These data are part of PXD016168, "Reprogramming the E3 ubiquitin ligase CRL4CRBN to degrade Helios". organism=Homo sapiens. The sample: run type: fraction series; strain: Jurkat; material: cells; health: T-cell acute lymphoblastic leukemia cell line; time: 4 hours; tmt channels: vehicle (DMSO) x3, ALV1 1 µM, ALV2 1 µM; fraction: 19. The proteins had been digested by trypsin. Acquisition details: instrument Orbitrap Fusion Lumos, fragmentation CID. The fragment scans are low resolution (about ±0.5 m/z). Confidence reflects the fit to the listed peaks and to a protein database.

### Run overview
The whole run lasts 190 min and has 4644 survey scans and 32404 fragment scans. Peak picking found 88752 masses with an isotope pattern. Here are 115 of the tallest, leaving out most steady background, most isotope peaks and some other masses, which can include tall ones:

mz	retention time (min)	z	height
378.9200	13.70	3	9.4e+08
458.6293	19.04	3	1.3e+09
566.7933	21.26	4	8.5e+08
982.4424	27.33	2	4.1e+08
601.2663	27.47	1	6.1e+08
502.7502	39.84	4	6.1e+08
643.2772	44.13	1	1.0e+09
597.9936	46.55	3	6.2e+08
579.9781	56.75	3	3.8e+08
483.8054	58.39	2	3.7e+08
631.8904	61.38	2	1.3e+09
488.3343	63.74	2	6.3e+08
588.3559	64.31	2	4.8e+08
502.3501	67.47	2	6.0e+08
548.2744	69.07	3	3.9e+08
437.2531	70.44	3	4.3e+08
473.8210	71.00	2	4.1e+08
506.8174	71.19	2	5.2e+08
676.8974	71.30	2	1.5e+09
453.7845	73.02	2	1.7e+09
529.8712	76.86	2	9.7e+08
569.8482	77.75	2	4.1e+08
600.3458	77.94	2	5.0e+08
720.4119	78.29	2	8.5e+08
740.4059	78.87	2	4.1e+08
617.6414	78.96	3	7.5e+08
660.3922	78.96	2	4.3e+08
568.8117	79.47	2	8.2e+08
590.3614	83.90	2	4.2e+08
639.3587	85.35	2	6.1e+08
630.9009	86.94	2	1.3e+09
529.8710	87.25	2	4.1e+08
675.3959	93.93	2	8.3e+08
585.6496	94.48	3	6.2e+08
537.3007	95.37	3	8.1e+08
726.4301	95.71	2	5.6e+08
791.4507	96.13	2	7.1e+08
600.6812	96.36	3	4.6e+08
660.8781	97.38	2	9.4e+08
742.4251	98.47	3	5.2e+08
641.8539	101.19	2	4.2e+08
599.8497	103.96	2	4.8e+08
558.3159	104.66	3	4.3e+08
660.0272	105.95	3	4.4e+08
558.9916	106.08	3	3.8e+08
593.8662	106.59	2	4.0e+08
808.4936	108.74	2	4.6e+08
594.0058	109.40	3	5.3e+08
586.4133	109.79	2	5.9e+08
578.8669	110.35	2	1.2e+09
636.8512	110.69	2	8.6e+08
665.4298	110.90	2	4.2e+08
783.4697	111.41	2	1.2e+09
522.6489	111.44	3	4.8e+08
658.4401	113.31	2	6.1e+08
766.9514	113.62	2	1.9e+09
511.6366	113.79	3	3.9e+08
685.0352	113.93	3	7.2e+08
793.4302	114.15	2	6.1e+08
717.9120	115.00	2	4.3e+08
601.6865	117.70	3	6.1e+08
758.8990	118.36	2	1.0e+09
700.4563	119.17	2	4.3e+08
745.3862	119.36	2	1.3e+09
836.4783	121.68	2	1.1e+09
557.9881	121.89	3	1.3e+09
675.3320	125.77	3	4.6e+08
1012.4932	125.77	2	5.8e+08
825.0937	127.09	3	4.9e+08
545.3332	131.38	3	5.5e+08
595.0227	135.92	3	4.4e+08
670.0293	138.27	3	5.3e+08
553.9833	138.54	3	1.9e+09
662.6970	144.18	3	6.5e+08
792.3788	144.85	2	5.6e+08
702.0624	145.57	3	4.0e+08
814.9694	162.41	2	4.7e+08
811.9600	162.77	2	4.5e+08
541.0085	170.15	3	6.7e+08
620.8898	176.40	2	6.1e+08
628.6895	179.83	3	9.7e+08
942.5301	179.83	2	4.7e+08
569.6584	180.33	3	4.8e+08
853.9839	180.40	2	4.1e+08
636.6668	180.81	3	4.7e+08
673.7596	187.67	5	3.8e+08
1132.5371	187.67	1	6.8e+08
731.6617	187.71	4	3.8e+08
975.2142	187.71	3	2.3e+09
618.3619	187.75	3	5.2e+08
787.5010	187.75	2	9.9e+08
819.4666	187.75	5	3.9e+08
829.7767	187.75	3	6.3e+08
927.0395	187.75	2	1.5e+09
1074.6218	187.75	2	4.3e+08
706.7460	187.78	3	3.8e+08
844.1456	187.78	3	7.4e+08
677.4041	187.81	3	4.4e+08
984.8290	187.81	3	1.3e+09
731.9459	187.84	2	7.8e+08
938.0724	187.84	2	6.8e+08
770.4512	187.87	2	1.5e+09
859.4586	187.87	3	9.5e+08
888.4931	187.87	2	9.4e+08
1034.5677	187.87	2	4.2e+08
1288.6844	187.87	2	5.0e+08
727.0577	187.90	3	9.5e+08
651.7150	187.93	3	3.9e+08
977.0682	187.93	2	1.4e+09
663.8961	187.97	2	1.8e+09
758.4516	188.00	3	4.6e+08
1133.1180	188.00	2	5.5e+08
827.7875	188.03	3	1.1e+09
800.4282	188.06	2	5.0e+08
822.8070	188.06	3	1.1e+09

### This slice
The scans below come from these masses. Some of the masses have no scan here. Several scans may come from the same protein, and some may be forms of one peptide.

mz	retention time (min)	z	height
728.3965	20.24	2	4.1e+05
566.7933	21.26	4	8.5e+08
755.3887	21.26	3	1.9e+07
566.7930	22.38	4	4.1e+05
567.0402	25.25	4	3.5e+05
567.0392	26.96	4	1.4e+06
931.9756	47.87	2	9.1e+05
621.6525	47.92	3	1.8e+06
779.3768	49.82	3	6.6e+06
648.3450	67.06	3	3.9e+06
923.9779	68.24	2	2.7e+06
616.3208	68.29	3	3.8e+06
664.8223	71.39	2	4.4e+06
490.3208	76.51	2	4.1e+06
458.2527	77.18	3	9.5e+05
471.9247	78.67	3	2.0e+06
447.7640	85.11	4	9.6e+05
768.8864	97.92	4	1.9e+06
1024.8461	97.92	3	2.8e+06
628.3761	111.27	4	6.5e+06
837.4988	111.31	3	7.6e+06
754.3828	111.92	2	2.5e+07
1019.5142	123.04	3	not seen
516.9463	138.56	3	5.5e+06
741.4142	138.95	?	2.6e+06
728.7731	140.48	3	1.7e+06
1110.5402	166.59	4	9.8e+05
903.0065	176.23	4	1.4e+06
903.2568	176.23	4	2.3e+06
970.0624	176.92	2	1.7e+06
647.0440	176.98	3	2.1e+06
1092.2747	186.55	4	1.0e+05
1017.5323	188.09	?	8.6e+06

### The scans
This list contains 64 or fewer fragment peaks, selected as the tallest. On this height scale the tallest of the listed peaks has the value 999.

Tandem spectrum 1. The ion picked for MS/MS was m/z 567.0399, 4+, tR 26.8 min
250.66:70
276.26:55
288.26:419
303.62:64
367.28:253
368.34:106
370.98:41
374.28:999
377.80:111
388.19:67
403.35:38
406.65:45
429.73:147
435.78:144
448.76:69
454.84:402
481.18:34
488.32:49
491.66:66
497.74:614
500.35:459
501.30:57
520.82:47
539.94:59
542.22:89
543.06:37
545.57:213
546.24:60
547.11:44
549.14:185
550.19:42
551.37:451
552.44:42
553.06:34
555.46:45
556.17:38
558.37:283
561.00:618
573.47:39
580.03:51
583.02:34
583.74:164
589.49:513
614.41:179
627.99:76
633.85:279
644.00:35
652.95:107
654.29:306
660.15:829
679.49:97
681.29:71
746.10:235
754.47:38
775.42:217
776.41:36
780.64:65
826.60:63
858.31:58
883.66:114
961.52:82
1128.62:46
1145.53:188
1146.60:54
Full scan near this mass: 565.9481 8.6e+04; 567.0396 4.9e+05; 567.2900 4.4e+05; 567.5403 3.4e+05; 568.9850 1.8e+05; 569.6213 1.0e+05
Leading candidate: [TMT6plex]-HPSK[TMT6plex]PDPSGEC[Carbamidomethyl]N[Deamidated]PDLR (prob. 0.98)
From: Histone-binding protein RBBP4 (RBBP4, Q09028)
Matched peaks:
y4++	250.66
b3++	276.26
y2	288.26
b1	367.28
y6++	388.19
y3	403.35
b8+++	435.78
b4++ or b9+++	454.84
y8++	481.18
b10+++	497.74
y4	500.35
y4 isotope	501.30
b3	551.37
b3 isotope	552.44
b6++	561.00
y10++	573.47
b12+++	589.49
y15+++	633.85
b8++	652.95
b14+++	660.15
y12++	679.49
b10++	746.10
y6	775.42
y6 isotope	776.41
b12++	883.66
y8	961.52
y10	1145.53
y10 isotope	1146.60

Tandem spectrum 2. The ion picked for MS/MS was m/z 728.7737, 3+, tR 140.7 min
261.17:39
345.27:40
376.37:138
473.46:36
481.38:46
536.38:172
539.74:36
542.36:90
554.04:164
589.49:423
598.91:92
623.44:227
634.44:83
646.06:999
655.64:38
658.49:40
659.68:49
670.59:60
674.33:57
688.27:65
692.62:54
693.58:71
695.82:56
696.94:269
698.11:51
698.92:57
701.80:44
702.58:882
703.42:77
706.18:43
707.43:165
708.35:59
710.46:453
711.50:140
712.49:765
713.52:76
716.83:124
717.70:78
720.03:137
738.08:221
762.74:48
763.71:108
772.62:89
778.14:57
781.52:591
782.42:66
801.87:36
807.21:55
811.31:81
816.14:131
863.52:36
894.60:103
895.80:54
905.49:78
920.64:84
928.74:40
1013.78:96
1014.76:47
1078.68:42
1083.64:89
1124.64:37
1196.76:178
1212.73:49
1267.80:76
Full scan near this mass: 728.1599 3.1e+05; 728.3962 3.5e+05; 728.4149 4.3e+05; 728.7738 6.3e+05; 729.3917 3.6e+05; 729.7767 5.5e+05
Leading candidate: [TMT6plex]-DK[TMT6plex]PPPIALIASSC[Carbamidomethyl]K[TMT6plex] (prob. 0.99)
From: Homeobox and leucine zipper protein Homez (HOMEZ, Q8IX15)
Matched peaks:
b1	345.27
y1	376.37
y2	536.38
b6++	554.04
b7++	589.49
y3	623.44
b8++	646.06
b2 or b9++	702.58
y4	710.46
y4 isotope	711.50
b10++	738.08
b11-H2O++	772.62
y5	781.52
y5 isotope	782.42
b12-H2O++	816.14
y6	894.60
y6 isotope	895.80
y13++	920.64
y8	1078.68

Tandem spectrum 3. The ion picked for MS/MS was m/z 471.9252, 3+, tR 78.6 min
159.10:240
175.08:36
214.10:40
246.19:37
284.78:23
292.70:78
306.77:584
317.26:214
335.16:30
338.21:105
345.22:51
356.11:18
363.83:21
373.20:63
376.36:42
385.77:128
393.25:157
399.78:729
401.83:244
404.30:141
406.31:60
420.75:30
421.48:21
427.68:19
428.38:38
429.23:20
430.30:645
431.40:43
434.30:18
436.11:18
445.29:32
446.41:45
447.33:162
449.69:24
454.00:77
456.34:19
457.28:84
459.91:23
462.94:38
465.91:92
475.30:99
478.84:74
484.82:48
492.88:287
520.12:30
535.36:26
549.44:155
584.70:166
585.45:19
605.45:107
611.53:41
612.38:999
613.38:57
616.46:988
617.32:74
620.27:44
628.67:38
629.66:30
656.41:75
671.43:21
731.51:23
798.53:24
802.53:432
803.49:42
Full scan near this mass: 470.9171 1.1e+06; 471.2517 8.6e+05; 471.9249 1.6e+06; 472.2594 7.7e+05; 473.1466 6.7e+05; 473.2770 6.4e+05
Leading candidate: [TMT6plex]-SSAHWWLAAR (prob. 0.99)
From: NCK-interacting protein with SH3 domain (NCKIPSD, Q9NZQ3)
Matched peaks:
Imm-W	159.10
y1	175.08
y2	246.19
b4++	306.77
y3 or b1	317.26
a2	376.36
b5++	399.78
y6++	401.83
b2	404.30
y4	430.30
y4 isotope	431.40
a3	447.33
b3-H2O	457.28
parent-H2O+++	465.91
b3	475.30
b6++	492.88
y9++ or b7++	549.44
b8++	584.70
b4	612.38
b4 isotope	613.38
y5	616.46
y5 isotope	617.32
b5	798.53
y6	802.53
y6 isotope	803.49

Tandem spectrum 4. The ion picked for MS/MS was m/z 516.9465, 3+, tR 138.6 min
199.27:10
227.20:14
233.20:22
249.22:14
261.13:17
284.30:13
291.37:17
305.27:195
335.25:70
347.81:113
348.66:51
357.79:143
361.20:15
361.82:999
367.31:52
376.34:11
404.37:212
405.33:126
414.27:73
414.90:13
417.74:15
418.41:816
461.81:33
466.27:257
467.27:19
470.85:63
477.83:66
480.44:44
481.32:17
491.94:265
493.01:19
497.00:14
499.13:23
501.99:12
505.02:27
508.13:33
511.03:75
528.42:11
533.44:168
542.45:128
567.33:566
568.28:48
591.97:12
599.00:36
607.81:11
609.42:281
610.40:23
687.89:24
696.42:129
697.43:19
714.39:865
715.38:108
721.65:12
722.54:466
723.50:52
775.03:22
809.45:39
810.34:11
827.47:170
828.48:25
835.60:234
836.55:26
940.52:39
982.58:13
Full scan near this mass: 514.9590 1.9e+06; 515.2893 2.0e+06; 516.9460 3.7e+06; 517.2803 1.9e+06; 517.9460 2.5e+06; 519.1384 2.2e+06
Leading candidate: [TMT6plex]-HLEILFTMC[Carbamidomethyl]R (prob. 0.99)
From: Importin-8 (IPO8, O15397)
Matched peaks:
b3++	305.27
y2	335.25
y5++	357.79
b4++	361.82
b1	367.31
y6++	414.27
b5++	418.41
y7-H2O++	461.81
y3	466.27
y3 isotope	467.27
y7++	470.85
b2	480.44
b2 isotope	481.32
b6++	491.94
parent-H2O+++	511.03
b7-H2O++	533.44
b7++	542.45
y4	567.33
y4 isotope	568.28
b8-H2O++	599.00
b3	609.42
b3 isotope	610.40
b9++	687.89
y5-H2O	696.42
y5-H2O isotope	697.43
y5	714.39
y5 isotope	715.38
b4	722.54
b4 isotope	723.50
y6-H2O	809.45
y6-H2O isotope	810.34
y6	827.47
y6 isotope	828.48
b5	835.60
b5 isotope	836.55
y7	940.52

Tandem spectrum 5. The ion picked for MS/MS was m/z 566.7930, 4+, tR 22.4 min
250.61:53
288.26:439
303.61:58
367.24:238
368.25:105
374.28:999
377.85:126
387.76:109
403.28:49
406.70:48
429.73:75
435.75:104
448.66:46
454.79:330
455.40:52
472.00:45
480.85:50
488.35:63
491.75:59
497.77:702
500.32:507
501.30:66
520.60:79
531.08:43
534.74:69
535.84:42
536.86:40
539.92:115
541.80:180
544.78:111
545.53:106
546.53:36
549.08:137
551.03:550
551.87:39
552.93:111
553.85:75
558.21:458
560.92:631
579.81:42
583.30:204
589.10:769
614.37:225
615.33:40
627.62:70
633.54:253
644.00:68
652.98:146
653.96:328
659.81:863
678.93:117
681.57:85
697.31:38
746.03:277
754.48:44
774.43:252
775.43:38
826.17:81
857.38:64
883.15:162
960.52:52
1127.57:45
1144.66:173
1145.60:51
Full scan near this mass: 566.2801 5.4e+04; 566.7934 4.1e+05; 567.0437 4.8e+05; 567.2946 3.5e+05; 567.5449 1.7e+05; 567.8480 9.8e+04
Compared with scan 1, this peptide measures about 0.99 Da lighter. The peaks in common include that scan's b12+++, b14+++, y2, y3, y4, y6++, y8++ and y15+++.
Leading candidate: [TMT6plex]-HPSK[TMT6plex]PDPSGEC[Carbamidomethyl]NPDLR (prob. 0.99)
From: Histone-binding protein RBBP4 (RBBP4, Q09028)
Matched peaks:
y2	288.26
b1	367.24
y6++	387.76
y3	403.28
b8+++	435.75
b4++ or b9+++	454.79
y8++	480.85
b10+++	497.77
y4	500.32
y4 isotope	501.30
b11+++	551.03
b6++	560.92
b12+++	589.10
y5	614.37
y5 isotope	615.33
y15+++	633.54
b8-H2O++	644.00
b8++	652.98
b14+++	659.81
y12++	678.93
b9++	681.57
b10++	746.03
y6	774.43
y6 isotope	775.43
b11++	826.17
y13++	857.38
b12++	883.15
y8	960.52
y10	1144.66
y10 isotope	1145.60

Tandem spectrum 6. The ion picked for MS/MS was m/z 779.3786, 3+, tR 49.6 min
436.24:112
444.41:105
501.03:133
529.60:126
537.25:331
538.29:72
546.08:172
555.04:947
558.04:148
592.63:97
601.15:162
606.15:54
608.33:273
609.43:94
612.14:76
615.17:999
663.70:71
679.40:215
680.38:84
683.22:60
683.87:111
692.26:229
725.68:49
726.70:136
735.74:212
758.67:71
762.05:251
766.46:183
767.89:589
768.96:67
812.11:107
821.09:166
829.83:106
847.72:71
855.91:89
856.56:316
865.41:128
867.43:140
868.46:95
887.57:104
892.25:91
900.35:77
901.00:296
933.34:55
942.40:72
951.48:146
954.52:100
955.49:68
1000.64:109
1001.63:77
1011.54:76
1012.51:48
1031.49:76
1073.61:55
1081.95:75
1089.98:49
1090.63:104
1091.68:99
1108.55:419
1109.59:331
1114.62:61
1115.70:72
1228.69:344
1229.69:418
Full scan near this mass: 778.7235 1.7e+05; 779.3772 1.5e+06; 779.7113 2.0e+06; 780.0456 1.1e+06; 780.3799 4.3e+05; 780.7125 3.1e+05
Leading candidate: [TMT6plex]-HIYDELGGNPGSTSAATC[Carbamidomethyl]TR (prob. 0.99)
From: AT-rich interactive domain-containing protein 5B (ARID5B, Q14865)
Matched peaks:
y3	436.24
b5++	444.41
b6++	501.03
b7++	529.60
y4	537.25
y4 isotope	538.29
y11++	555.04
b8++	558.04
y5	608.33
y5 isotope	609.43
b9++	615.17
y6	679.40
y6 isotope	680.38
b11++	692.26
y15++	725.68
b12++	735.74
y7	766.46
b14++	829.83
y17++	847.72
b15++	865.41
y8	867.43
y8 isotope	868.46
b5	887.57
y9	954.52
y9 isotope	955.49
b6	1000.64
b6 isotope	1001.63
y10	1011.54
y10 isotope	1012.51
y11	1108.55
y11 isotope	1109.59
b8	1114.62
b9	1228.69

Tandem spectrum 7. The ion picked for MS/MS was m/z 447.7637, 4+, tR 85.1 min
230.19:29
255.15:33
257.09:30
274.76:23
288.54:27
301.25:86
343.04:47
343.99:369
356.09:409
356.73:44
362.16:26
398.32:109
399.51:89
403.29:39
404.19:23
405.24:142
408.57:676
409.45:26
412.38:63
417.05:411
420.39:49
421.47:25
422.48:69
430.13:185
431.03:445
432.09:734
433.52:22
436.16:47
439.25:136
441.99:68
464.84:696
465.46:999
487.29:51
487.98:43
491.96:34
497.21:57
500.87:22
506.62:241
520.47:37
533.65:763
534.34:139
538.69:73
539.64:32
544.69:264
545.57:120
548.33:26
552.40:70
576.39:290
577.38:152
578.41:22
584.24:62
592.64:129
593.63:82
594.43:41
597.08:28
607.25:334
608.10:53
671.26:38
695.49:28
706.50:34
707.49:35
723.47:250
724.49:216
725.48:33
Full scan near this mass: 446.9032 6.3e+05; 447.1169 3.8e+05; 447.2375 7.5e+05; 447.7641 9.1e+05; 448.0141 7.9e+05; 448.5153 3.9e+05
Leading candidate: [TMT6plex]-AFQFHLEGK[TMT6plex]PR (prob. 0.99)
From: AT-rich interactive domain-containing protein 5B (ARID5B, Q14865)
Matched peaks:
b1	301.25
y4++	343.99
y7+++	356.09
y8+++	405.24
y5++	408.57
b5++	431.03
y6++	464.84
b9+++	506.62
y7++	533.65
a3	548.33
b3	576.39
y8++	607.25
b4	723.47

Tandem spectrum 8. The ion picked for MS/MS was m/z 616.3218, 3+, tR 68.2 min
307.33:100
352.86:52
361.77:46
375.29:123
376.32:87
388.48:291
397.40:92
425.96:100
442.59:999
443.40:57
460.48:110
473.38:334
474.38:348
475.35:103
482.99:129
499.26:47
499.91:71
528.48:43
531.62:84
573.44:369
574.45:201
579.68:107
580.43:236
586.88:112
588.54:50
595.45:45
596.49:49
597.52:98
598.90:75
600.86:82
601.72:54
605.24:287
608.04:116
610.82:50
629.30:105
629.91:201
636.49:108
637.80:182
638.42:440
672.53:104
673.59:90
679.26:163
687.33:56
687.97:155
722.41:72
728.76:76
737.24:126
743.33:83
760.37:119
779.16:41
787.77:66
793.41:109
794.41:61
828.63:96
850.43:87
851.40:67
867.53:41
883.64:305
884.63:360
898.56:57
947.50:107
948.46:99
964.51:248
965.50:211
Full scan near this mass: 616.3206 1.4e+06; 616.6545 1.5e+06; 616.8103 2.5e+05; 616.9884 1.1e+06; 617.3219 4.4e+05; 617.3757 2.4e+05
Leading candidate: [TMT6plex]-MNC[Carbamidomethyl]SAGNPNVVVTVR (prob. 0.99)
From: Pseudouridylate synthase PUS7L (PUS7L, Q9H0K6)
Matched peaks:
y3	375.29
y8++	442.59
y4	474.38
b7++	482.99
y9++	499.26
b8++	531.62
y5	573.44
b9++	588.54
b10++	637.80
y6	672.53
b4	722.41
b12++	737.24
b5	793.41
b5 isotope	794.41
b6	850.43
y8	883.64
b7	964.51

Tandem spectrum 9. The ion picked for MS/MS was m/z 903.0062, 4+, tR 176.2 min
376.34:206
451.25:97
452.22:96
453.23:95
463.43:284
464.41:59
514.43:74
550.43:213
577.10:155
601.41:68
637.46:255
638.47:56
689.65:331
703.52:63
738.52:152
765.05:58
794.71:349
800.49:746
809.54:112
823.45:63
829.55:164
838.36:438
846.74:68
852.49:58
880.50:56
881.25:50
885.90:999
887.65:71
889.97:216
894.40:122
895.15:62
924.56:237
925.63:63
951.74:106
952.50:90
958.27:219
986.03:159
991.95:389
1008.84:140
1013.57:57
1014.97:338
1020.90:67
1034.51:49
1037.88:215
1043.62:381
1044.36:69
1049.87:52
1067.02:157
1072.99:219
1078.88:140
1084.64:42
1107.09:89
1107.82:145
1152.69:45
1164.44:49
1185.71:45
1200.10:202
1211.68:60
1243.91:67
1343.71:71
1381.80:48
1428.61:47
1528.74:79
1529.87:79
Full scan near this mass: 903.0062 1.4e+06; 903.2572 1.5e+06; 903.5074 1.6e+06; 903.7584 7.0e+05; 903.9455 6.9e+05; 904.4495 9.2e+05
Leading candidate: [TMT6plex]-K[TMT6plex]LPEPEPQPLSLPSLQNASSLDATSSSK[TMT6plex] (prob. 0.99)
From: DENN domain-containing protein 1C (DENND1C, Q8IV53)
Matched peaks:
y1	376.34
y2	463.43
y2 isotope	464.41
y3	550.43
b6++	577.10
y4	637.46
y4 isotope	638.47
b8++	689.65
y5	738.52
b10++	794.71
y6	809.54
b11++	838.36
y7	924.56
y7 isotope	925.63
b15++	1043.62
b16++	1107.09
b6	1152.69
b17++	1164.44
b18++	1200.10
y10	1211.68

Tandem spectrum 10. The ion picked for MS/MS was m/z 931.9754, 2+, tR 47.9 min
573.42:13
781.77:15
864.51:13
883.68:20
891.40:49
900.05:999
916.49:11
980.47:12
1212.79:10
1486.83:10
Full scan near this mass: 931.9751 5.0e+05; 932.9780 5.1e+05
Compared with scan 8, the neutral mass is about 15.99 Da heavier. Shared peaks include that scan's y5 and y8. Shifted by that mass: scan 8's b7 to 980.47.
Leading candidate: [TMT6plex]-M[Oxidation]NC[Carbamidomethyl]SAGNPNVVVTVR (prob. 0.90)
From: Pseudouridylate synthase PUS7L (PUS7L, Q9H0K6)
Matched peaks:
y5	573.42
y8	883.68
b7	980.47
y12	1212.79
y14	1486.83

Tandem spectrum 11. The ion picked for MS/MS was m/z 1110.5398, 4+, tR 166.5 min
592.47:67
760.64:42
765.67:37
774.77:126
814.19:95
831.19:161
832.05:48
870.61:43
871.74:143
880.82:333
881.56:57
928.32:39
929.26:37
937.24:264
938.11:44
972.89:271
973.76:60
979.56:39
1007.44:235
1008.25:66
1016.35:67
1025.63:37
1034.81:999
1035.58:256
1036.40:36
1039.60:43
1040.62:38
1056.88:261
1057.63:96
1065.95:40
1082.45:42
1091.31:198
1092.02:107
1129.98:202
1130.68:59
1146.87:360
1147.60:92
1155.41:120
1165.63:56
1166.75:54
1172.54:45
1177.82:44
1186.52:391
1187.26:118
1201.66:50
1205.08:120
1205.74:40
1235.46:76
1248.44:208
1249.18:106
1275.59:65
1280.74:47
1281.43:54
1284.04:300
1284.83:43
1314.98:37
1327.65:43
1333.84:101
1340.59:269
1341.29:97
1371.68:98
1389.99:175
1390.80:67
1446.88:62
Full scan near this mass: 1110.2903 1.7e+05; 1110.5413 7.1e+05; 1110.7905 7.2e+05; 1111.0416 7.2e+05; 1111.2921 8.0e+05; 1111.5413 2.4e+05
Leading candidate: [TMT6plex]-VLGTHTSDEQNHLVIASVQLPNDDAQFDASHYDSEK[TMT6plex] (prob. 0.90)
From: Histone-binding protein RBBP4 (RBBP4, Q09028)
Matched peaks:
y3	592.47
b12++	774.77
y12++	814.19
y5	870.61
b14++	880.82
b16++	972.89
y6	1007.44
y6 isotope	1008.25
y16++	1034.81
y17++ or y27+++	1091.31
b19++	1129.98
y8-H2O	1147.60
y18++	1155.41
y8	1165.63
b20++	1186.52
y20++	1248.44
y21++	1284.04
y22++ or b23-H2O++	1340.59
y23++	1389.99

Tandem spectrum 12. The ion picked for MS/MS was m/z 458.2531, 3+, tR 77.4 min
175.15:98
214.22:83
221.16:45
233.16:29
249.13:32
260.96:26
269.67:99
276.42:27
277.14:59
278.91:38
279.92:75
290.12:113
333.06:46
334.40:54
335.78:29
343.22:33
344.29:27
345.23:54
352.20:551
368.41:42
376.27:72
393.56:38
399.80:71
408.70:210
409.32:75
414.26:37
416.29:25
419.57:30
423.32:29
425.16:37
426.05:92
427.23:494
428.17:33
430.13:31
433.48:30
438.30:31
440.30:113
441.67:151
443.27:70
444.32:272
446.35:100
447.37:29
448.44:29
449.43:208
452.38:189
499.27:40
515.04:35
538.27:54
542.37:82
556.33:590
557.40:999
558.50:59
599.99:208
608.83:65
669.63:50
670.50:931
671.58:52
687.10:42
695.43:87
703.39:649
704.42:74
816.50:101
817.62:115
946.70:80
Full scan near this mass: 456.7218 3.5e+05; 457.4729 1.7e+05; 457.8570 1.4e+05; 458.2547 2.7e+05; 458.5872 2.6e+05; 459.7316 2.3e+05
Leading candidate: [TMT6plex]-DVLLFEHDR (prob. 0.99)
From: Transmembrane protein 223 (TMEM223, A0PJW6)
Matched peaks:
y1	175.15
y3++	214.22
y4-H2O++	269.67
y2	290.12
b4++	335.78
b1	345.23
y5++	352.20
y6++	408.70
a2	416.29
y3	427.23
y3 isotope	428.17
b2	444.32
parent-H2O+++	452.38
y4-H2O	538.27
b7++	542.37
y4	556.33
b3	557.40
b3 isotope	558.50
b8++	599.99
b4	670.50
b4 isotope	671.58
y5	703.39
y5 isotope	704.42
y6	816.50
b5	817.62
b6	946.70

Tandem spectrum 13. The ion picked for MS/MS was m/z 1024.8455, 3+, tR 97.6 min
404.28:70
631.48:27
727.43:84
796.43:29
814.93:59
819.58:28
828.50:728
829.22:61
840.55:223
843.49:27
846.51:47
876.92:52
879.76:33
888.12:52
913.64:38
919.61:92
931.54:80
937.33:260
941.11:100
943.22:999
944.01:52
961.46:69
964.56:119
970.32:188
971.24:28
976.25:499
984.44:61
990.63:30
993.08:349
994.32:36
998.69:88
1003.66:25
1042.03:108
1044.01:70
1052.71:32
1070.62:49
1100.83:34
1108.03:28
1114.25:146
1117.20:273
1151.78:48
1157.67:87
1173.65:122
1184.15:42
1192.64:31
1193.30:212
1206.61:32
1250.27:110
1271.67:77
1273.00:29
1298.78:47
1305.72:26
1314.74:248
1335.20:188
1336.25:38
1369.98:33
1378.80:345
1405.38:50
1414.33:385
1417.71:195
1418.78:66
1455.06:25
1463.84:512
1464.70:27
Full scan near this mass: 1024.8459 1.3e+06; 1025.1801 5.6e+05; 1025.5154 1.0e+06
Leading candidate: [TMT6plex]-SSPPELPDVM[Oxidation]K[TMT6plex]PQDSGSSANEQAVQ (prob. 0.99)
From: Elongin-B (ELOB, Q15370)
Matched peaks:
b2	404.28
b5	727.43
b11++	828.50
b6	840.55
y8	846.51
y15++	888.12
b7-H2O	919.61
b7	937.33
b13++	941.11
y16++	961.46
y10	990.63
b14++	998.69
b15++	1042.03
b8	1052.71
b16++	1070.62
b17++	1114.25
y19++	1117.20
b9	1151.78
b18++	1157.67
y20++	1173.65
y12	1192.64
b19++	1193.30
b20++	1250.27
b10	1298.78
b21++	1314.74
y23++	1335.20
y24++ or b22++	1378.80
b23++	1414.33
y14	1417.71
y14 isotope	1418.78
b24++	1463.84

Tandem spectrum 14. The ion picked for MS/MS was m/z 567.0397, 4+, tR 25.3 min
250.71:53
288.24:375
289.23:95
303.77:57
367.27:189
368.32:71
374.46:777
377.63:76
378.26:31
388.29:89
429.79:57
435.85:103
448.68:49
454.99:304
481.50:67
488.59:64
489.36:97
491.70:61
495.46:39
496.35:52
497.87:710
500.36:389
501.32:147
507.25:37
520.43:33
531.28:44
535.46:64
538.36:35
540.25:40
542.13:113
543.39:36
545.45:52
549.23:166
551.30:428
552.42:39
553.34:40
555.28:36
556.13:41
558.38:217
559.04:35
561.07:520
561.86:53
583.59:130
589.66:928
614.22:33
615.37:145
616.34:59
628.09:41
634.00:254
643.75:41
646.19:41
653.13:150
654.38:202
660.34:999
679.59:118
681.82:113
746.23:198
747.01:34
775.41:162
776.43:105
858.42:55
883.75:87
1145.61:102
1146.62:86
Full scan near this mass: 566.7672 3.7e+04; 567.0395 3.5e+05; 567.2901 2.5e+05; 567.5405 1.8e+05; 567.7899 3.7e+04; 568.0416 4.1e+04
The same precursor as scan 1, but 2 min earlier. Recurring here: scan 1's y4, y4++, y6, y6++, y8++, y10, y12++ and y15+++.
Leading candidate: [TMT6plex]-HPSK[TMT6plex]PDPSGEC[Carbamidomethyl]N[Deamidated]PDLR (prob. 0.98)
From: Histone-binding protein RBBP4 (RBBP4, Q09028)
Matched peaks:
y4++	250.71
y2	288.24
b1	367.27
y6++	388.29
b8+++	435.85
b4++ or b9+++	454.99
y8++	481.50
b10+++	497.87
y4	500.36
y4 isotope	501.32
b3 or b11+++	551.30
b6++	561.07
b12+++	589.66
y5	615.37
y5 isotope	616.34
y15+++	634.00
b8++	653.13
b14+++	660.34
y12++	679.59
b9++	681.82
b10++	746.23
y6	775.41
y6 isotope	776.43
b12++	883.75
y10	1145.61
y10 isotope	1146.62

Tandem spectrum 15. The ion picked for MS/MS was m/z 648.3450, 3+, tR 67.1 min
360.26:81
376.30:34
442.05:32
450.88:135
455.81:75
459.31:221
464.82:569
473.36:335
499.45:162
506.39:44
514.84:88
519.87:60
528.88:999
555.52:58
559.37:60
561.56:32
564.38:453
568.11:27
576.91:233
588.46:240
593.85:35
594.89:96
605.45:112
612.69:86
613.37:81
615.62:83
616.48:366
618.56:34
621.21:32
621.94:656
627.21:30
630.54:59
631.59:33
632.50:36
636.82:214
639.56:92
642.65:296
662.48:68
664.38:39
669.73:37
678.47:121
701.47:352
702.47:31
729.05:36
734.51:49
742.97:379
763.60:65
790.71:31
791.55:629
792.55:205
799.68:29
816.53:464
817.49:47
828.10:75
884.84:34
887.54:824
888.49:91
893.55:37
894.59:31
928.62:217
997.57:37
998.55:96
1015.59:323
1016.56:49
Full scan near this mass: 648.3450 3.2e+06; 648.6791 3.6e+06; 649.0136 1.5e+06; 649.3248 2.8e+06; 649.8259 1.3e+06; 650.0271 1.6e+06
Leading candidate: [TMT6plex]-YLVGEHQADLEVANR (prob. 0.99)
From: Protein fem-1 homolog A (FEM1A, Q9BSK4)
Matched peaks:
y3	360.26
y4	459.31
b6++	464.82
y9-H2O++	499.45
b2	506.39
b7++	528.88
b8++	564.38
y10++	576.91
y5	588.46
b3	605.45
b9++	621.94
parent-H2O+++	642.65
b4	662.48
b10++	678.47
y6	701.47
y6 isotope	702.47
b11++	742.97
b5	791.55
y7	816.53
y7 isotope	817.49
b13++	828.10
y8	887.54
y8 isotope	888.49
b6	928.62
y9-H2O	997.57
y9-NH3	998.55
y9	1015.59
y9 isotope	1016.56

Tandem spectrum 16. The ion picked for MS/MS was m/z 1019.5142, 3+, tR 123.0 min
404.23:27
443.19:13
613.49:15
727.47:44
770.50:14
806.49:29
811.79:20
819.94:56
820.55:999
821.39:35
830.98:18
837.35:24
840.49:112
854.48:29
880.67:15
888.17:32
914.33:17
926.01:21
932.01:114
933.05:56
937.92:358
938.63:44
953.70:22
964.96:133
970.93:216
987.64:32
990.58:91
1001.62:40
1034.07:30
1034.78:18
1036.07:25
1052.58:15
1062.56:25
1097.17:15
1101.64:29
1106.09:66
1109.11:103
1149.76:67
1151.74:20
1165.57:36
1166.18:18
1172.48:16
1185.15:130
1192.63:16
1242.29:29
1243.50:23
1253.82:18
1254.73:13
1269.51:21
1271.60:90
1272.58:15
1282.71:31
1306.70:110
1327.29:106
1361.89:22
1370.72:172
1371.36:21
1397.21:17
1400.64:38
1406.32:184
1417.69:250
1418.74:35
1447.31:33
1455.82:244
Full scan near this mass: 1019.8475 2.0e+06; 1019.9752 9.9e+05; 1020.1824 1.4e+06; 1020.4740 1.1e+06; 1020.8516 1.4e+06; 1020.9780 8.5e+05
Against scan 13, this peptide measures about 15.99 Da lighter. The peaks in common include that scan's b2, b5, b6, y12, y14 and y15++. Moved by the same mass, divided by the ion's charge: scan 13's b10 to 1282.71, b11++ to 820.55, b15++ to 1034.07, b16++ to 1062.56, b17++ to 1106.09.
Leading candidate: [TMT6plex]-SSPPELPDVMK[TMT6plex]PQDSGSSANEQAVQ (prob. 0.99)
From: Elongin-B (ELOB, Q15370)
Matched peaks:
b2	404.23
b5	727.47
b11++	820.55
b6	840.49
y15++	888.17
b7 or b23+++	937.92
y16++	953.70
y10 or b14++	990.58
b15++	1034.07
b16++	1062.56
b17++	1106.09
y19++	1109.11
b18++	1149.76
y20++	1165.57
b19++	1185.15
y12	1192.63
b20++	1242.29
b10	1282.71
b21++	1306.70
y23++	1327.29
y24++ or b22++	1370.72
y14-NH3	1400.64
b23++	1406.32
y14	1417.69
y14 isotope	1418.74
b24++	1455.82

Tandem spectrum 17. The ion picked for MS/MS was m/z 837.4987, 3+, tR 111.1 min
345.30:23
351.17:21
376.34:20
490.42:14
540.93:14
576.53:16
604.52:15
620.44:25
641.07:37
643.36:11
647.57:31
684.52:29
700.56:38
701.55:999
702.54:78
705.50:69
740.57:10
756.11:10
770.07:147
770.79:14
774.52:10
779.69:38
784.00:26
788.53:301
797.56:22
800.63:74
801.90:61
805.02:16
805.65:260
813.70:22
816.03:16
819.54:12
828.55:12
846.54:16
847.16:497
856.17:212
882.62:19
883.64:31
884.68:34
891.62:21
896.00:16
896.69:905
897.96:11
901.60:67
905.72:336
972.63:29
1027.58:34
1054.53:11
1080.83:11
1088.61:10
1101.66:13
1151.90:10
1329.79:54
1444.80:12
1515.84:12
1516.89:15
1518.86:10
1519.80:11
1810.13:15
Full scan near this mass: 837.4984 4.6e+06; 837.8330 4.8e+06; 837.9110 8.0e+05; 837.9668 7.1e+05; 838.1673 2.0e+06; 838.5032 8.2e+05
Leading candidate: [TMT6plex]-K[TMT6plex]LIAPVAEEEATVPNNK[TMT6plex] (prob. 0.99)
From: L-lactate dehydrogenase B chain (LDHB, P07195)
Matched peaks:
y1	376.34
y2	490.42
b8++	641.07
y4-NH3	684.52
b2	700.56
y4	701.55
y4 isotope	702.54
b9++	705.50
b10++	770.07
y5	800.63
b11++	805.65
b3	813.70
b12-H2O++	847.16
b12++	856.17
y6-H2O	883.64
b4	884.68
b13-H2O++	896.69
y6	901.60
b13++	905.72
y7	972.63
b6	1080.83
y8	1101.66
b7	1151.90
b13	1810.13

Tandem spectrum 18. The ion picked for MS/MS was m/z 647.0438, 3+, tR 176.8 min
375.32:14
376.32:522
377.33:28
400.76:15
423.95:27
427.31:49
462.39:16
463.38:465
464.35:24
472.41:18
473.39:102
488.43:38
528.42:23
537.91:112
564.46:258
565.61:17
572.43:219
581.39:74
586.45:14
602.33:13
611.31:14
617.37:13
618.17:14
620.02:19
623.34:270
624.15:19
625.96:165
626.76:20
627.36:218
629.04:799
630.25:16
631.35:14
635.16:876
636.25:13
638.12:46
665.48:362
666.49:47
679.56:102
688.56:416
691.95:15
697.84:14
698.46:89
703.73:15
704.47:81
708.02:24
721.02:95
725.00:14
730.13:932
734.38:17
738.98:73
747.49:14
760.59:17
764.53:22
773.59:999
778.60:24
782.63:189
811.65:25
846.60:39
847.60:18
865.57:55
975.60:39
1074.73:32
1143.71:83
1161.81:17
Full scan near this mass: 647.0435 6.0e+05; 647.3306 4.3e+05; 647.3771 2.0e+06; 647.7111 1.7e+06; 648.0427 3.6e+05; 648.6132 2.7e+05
Leading candidate: [TMT6plex]-FVVDGVEVSITTSK[TMT6plex] (prob. 0.99)
From: Serine/threonine-protein kinase 10 (STK10, O94804)
Matched peaks:
y1	376.32
b1	377.33
y2	463.38
y2 isotope	464.35
b7++	488.43
b8++	537.91
y3	564.46
y3 isotope	565.61
b9-H2O++	572.43
b9++	581.39
b10-H2O++	629.04
b10++	638.12
y4	665.48
y4 isotope	666.49
b11-H2O++	679.56
b11++	688.56
b12-H2O++	730.13
b12++	738.98
b13-H2O++	773.59
y5	778.60
b13++	782.63
b6	846.60
b6 isotope	847.60
y6	865.57
b7	975.60
b8	1074.73
b9-H2O	1143.71

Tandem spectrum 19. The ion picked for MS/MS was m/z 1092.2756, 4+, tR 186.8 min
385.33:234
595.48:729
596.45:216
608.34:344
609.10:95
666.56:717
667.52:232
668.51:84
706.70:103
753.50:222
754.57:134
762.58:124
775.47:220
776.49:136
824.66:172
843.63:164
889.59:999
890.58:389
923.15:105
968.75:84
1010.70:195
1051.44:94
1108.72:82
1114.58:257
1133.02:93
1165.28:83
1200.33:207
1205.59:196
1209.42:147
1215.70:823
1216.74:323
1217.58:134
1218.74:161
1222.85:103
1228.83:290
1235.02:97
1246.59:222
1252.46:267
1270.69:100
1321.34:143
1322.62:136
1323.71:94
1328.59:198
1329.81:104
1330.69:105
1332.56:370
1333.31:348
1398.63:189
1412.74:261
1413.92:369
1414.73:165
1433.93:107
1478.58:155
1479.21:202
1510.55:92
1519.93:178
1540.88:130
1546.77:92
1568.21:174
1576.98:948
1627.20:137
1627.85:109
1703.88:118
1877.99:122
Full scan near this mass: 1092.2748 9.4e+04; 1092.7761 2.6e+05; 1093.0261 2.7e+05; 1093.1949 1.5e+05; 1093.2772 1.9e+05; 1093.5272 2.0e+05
Leading candidate: [TMT6plex]-GASASTANPQTPVEYPM[Oxidation]ETSGIEQMDVTMSGEASAPLPIR (prob. 0.75) / [TMT6plex]-GASASTANPQTPVEYPMETSGIEQM[Oxidation]DVTMSGEASAPLPIR (prob. 0.10)
Positional isomers that this scan does not fully resolve.
From: Ribosomal protein S6 kinase beta-1 (RPS6KB1, P23443)
Matched peaks, taking the likeliest candidate:
y3	385.33
y5	595.48
y5 isotope	596.45
b11++	608.34
y6	666.56
y6 isotope	667.52
y7	753.50
y7 isotope	754.57
b7	775.47
b7 isotope	776.49
y8	824.66
b8	889.59
b8 isotope	890.58
y10	1010.70
b10	1114.58
b20++	1133.02
b11	1215.70
b11 isotope	1216.74
y12	1228.83
y25++	1332.56
y26++	1413.92
y27++	1478.58
b14	1540.88
b15	1703.88

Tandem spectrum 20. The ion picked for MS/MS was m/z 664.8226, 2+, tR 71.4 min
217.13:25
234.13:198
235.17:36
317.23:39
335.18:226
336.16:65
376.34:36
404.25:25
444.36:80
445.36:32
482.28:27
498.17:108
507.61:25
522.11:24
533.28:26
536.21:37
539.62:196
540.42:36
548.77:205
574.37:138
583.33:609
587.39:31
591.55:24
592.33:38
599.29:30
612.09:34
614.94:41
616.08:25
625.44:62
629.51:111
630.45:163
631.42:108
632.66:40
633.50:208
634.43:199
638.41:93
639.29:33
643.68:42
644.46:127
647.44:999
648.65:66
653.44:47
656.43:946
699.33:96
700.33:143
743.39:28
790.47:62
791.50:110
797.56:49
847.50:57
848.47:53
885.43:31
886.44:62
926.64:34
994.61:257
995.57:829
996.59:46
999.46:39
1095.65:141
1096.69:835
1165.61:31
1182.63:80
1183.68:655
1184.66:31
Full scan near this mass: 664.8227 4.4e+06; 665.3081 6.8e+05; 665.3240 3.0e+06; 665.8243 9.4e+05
Leading candidate: [TMT6plex]-TLGEC[Carbamidomethyl]GFTSQ (prob. 0.99)
From: Elongin-B (ELOB, Q15370)
Matched peaks:
y2-NH3	217.13
y2	234.13
y3-H2O	317.23
y3	335.18
b2	444.36
b2 isotope	445.36
y4	482.28
b4	630.45
y6	699.33
b5	790.47
b6	847.50
y8	885.43
b7	994.61
b8	1095.65
b9	1182.63

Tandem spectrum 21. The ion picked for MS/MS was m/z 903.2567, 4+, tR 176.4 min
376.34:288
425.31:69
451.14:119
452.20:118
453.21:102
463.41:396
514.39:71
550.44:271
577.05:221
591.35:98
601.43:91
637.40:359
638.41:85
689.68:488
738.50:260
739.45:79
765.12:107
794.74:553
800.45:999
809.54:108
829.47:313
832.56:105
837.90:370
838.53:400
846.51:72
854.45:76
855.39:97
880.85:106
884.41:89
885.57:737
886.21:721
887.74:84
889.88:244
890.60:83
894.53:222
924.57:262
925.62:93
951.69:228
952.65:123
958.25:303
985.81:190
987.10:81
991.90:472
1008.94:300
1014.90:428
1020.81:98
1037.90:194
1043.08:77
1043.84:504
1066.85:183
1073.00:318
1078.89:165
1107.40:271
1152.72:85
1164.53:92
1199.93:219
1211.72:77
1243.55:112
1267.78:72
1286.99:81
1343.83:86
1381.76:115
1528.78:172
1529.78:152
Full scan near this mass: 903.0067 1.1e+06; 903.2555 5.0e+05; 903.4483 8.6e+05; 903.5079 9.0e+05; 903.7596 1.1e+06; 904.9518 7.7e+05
Leading candidate: [TMT6plex]-K[TMT6plex]LPEPEPQPLSLPSLQNASSLDATSSSK[TMT6plex] isolated at M+1 (prob. 0.95)
From: DENN domain-containing protein 1C (DENND1C, Q8IV53)
Matched peaks:
y1	376.34
y2	463.41
y3	550.44
b6++	577.05
y4	637.40
y4 isotope	638.41
b8++	689.68
y5	738.50
y5 isotope	739.45
b10++	794.74
y6	809.54
b12++	894.53
y7	924.57
y7 isotope	925.62
b15++	1043.08
b16++	1107.40
b6	1152.72
b17++	1164.53
b18++	1199.93
y10	1211.72
b19++	1243.55
b20++	1286.99

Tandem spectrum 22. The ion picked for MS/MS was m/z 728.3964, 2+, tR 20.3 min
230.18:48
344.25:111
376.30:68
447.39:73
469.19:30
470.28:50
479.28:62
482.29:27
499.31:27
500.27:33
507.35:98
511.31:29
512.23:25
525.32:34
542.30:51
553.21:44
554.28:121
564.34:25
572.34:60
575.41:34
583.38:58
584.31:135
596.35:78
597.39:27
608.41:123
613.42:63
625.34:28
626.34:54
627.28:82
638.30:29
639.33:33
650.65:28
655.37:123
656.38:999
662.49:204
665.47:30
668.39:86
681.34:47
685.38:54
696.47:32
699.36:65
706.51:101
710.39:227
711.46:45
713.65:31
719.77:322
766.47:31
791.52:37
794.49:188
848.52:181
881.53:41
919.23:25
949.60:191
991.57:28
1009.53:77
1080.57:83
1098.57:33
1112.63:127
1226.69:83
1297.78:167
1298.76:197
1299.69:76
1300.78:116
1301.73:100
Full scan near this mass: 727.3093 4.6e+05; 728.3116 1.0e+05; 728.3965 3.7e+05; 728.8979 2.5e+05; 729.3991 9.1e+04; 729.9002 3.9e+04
Leading candidate: [TMT6plex]-NYTGESQAK[TMT6plex] (prob. 0.99)
From: Coiled-coil domain-containing protein 117 (CCDC117, Q8IWD4)
Matched peaks:
b1	344.25
y1	376.30
y2	447.39
a2	479.28
b2	507.35
y3	575.41
b3	608.41
y4	662.49
b4	665.47
parent-H2O++	719.77
a5	766.47
y5	791.52
b5	794.49
y6	848.52
b6	881.53
y7	949.60
b7-H2O	991.57
b7	1009.53
b8	1080.57
y8	1112.63

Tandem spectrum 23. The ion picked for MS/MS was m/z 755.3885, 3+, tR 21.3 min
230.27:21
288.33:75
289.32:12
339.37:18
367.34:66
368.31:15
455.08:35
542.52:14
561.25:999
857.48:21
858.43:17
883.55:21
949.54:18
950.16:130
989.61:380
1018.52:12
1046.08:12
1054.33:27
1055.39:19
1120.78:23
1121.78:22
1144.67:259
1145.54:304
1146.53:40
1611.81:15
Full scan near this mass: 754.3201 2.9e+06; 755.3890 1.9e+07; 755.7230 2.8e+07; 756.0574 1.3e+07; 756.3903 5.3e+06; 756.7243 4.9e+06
The same neutral mass as scan 5, at another charge. Shared peaks include scan 5's b1, b6++, y2, y10 and y13++.
Leading candidate: [TMT6plex]-HPSK[TMT6plex]PDPSGEC[Carbamidomethyl]NPDLR (prob. 0.90)
From: Histone-binding protein RBBP4 (RBBP4, Q09028)
Matched peaks:
y2	288.33
a1	339.37
b1	367.34
b1 isotope	368.31
b6++	561.25
y13++	857.48
b6	1120.78
y10	1144.67

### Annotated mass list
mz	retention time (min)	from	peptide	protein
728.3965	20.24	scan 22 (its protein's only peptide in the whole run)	[TMT6plex]-NYTGESQAK[TMT6plex]	CCDC117 (rests on one peptide)
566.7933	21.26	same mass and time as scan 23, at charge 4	[TMT6plex]-HPSK[TMT6plex]PDPSGEC[Carbamidomethyl]NPDLR	RBBP4
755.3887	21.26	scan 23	[TMT6plex]-HPSK[TMT6plex]PDPSGEC[Carbamidomethyl]NPDLR	RBBP4
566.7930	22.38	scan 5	[TMT6plex]-HPSK[TMT6plex]PDPSGEC[Carbamidomethyl]NPDLR	RBBP4
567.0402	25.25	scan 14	[TMT6plex]-HPSK[TMT6plex]PDPSGEC[Carbamidomethyl]N[Deamidated]PDLR	RBBP4
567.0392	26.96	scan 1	[TMT6plex]-HPSK[TMT6plex]PDPSGEC[Carbamidomethyl]N[Deamidated]PDLR	RBBP4
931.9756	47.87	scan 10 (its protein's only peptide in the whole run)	[TMT6plex]-M[Oxidation]NC[Carbamidomethyl]SAGNPNVVVTVR	PUS7L (rests on one peptide)
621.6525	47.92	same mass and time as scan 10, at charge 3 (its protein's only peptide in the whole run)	[TMT6plex]-M[Oxidation]NC[Carbamidomethyl]SAGNPNVVVTVR	PUS7L (rests on one peptide)
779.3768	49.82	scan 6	[TMT6plex]-HIYDELGGNPGSTSAATC[Carbamidomethyl]TR	ARID5B
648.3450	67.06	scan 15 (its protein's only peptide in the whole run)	[TMT6plex]-YLVGEHQADLEVANR	FEM1A (rests on one peptide)
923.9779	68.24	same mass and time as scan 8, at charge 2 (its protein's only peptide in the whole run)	[TMT6plex]-MNC[Carbamidomethyl]SAGNPNVVVTVR	PUS7L (rests on one peptide)
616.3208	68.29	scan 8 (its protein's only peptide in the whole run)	[TMT6plex]-MNC[Carbamidomethyl]SAGNPNVVVTVR	PUS7L (rests on one peptide)
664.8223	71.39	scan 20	[TMT6plex]-TLGEC[Carbamidomethyl]GFTSQ	ELOB
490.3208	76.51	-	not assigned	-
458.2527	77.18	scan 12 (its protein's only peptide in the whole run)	[TMT6plex]-DVLLFEHDR	TMEM223 (rests on one peptide)
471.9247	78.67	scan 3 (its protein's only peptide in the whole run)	[TMT6plex]-SSAHWWLAAR	NCKIPSD (rests on one peptide)
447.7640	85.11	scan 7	[TMT6plex]-AFQFHLEGK[TMT6plex]PR	ARID5B
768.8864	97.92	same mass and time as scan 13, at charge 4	[TMT6plex]-SSPPELPDVM[Oxidation]K[TMT6plex]PQDSGSSANEQAVQ	ELOB
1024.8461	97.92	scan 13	[TMT6plex]-SSPPELPDVM[Oxidation]K[TMT6plex]PQDSGSSANEQAVQ	ELOB
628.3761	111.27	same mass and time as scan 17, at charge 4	[TMT6plex]-K[TMT6plex]LIAPVAEEEATVPNNK[TMT6plex]	LDHB
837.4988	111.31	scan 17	[TMT6plex]-K[TMT6plex]LIAPVAEEEATVPNNK[TMT6plex]	LDHB
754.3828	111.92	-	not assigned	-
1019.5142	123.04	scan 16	[TMT6plex]-SSPPELPDVMK[TMT6plex]PQDSGSSANEQAVQ	ELOB
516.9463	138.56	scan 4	[TMT6plex]-HLEILFTMC[Carbamidomethyl]R	IPO8
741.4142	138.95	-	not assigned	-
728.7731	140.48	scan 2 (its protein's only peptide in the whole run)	[TMT6plex]-DK[TMT6plex]PPPIALIASSC[Carbamidomethyl]K[TMT6plex]	HOMEZ (rests on one peptide)
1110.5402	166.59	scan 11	[TMT6plex]-VLGTHTSDEQNHLVIASVQLPNDDAQFDASHYDSEK[TMT6plex]	RBBP4
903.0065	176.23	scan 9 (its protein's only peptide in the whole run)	[TMT6plex]-K[TMT6plex]LPEPEPQPLSLPSLQNASSLDATSSSK[TMT6plex]	DENND1C (rests on one peptide)
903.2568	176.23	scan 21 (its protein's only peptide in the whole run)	[TMT6plex]-K[TMT6plex]LPEPEPQPLSLPSLQNASSLDATSSSK[TMT6plex] isolated at M+1	DENND1C (rests on one peptide)
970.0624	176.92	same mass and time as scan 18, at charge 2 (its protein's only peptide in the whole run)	[TMT6plex]-FVVDGVEVSITTSK[TMT6plex]	STK10 (rests on one peptide)
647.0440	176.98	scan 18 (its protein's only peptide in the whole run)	[TMT6plex]-FVVDGVEVSITTSK[TMT6plex]	STK10 (rests on one peptide)
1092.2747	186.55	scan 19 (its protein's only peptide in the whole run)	[TMT6plex]-GASASTANPQTPVEYPM[Oxidation]ETSGIEQMDVTMSGEASAPLPIR (site uncertain)	RPS6KB1 (rests on one peptide)
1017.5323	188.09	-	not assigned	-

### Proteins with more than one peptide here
- Scans 1, 5, 11, 14 and 23: 2 peptides of Histone-binding protein RBBP4 (RBBP4, Q09028). These scans cover residues 67-102 and 157-172 of its 425 residues.
- Scans 6 and 7: 2 peptides of AT-rich interactive domain-containing protein 5B (ARID5B, Q14865). These scans cover residues 24-34 and 376-395 of its 1188 residues.
- Scans 13, 16 and 20: 2 peptides of Elongin-B (ELOB, Q15370). These scans cover residues 56-65 and 94-118 of its 118 residues.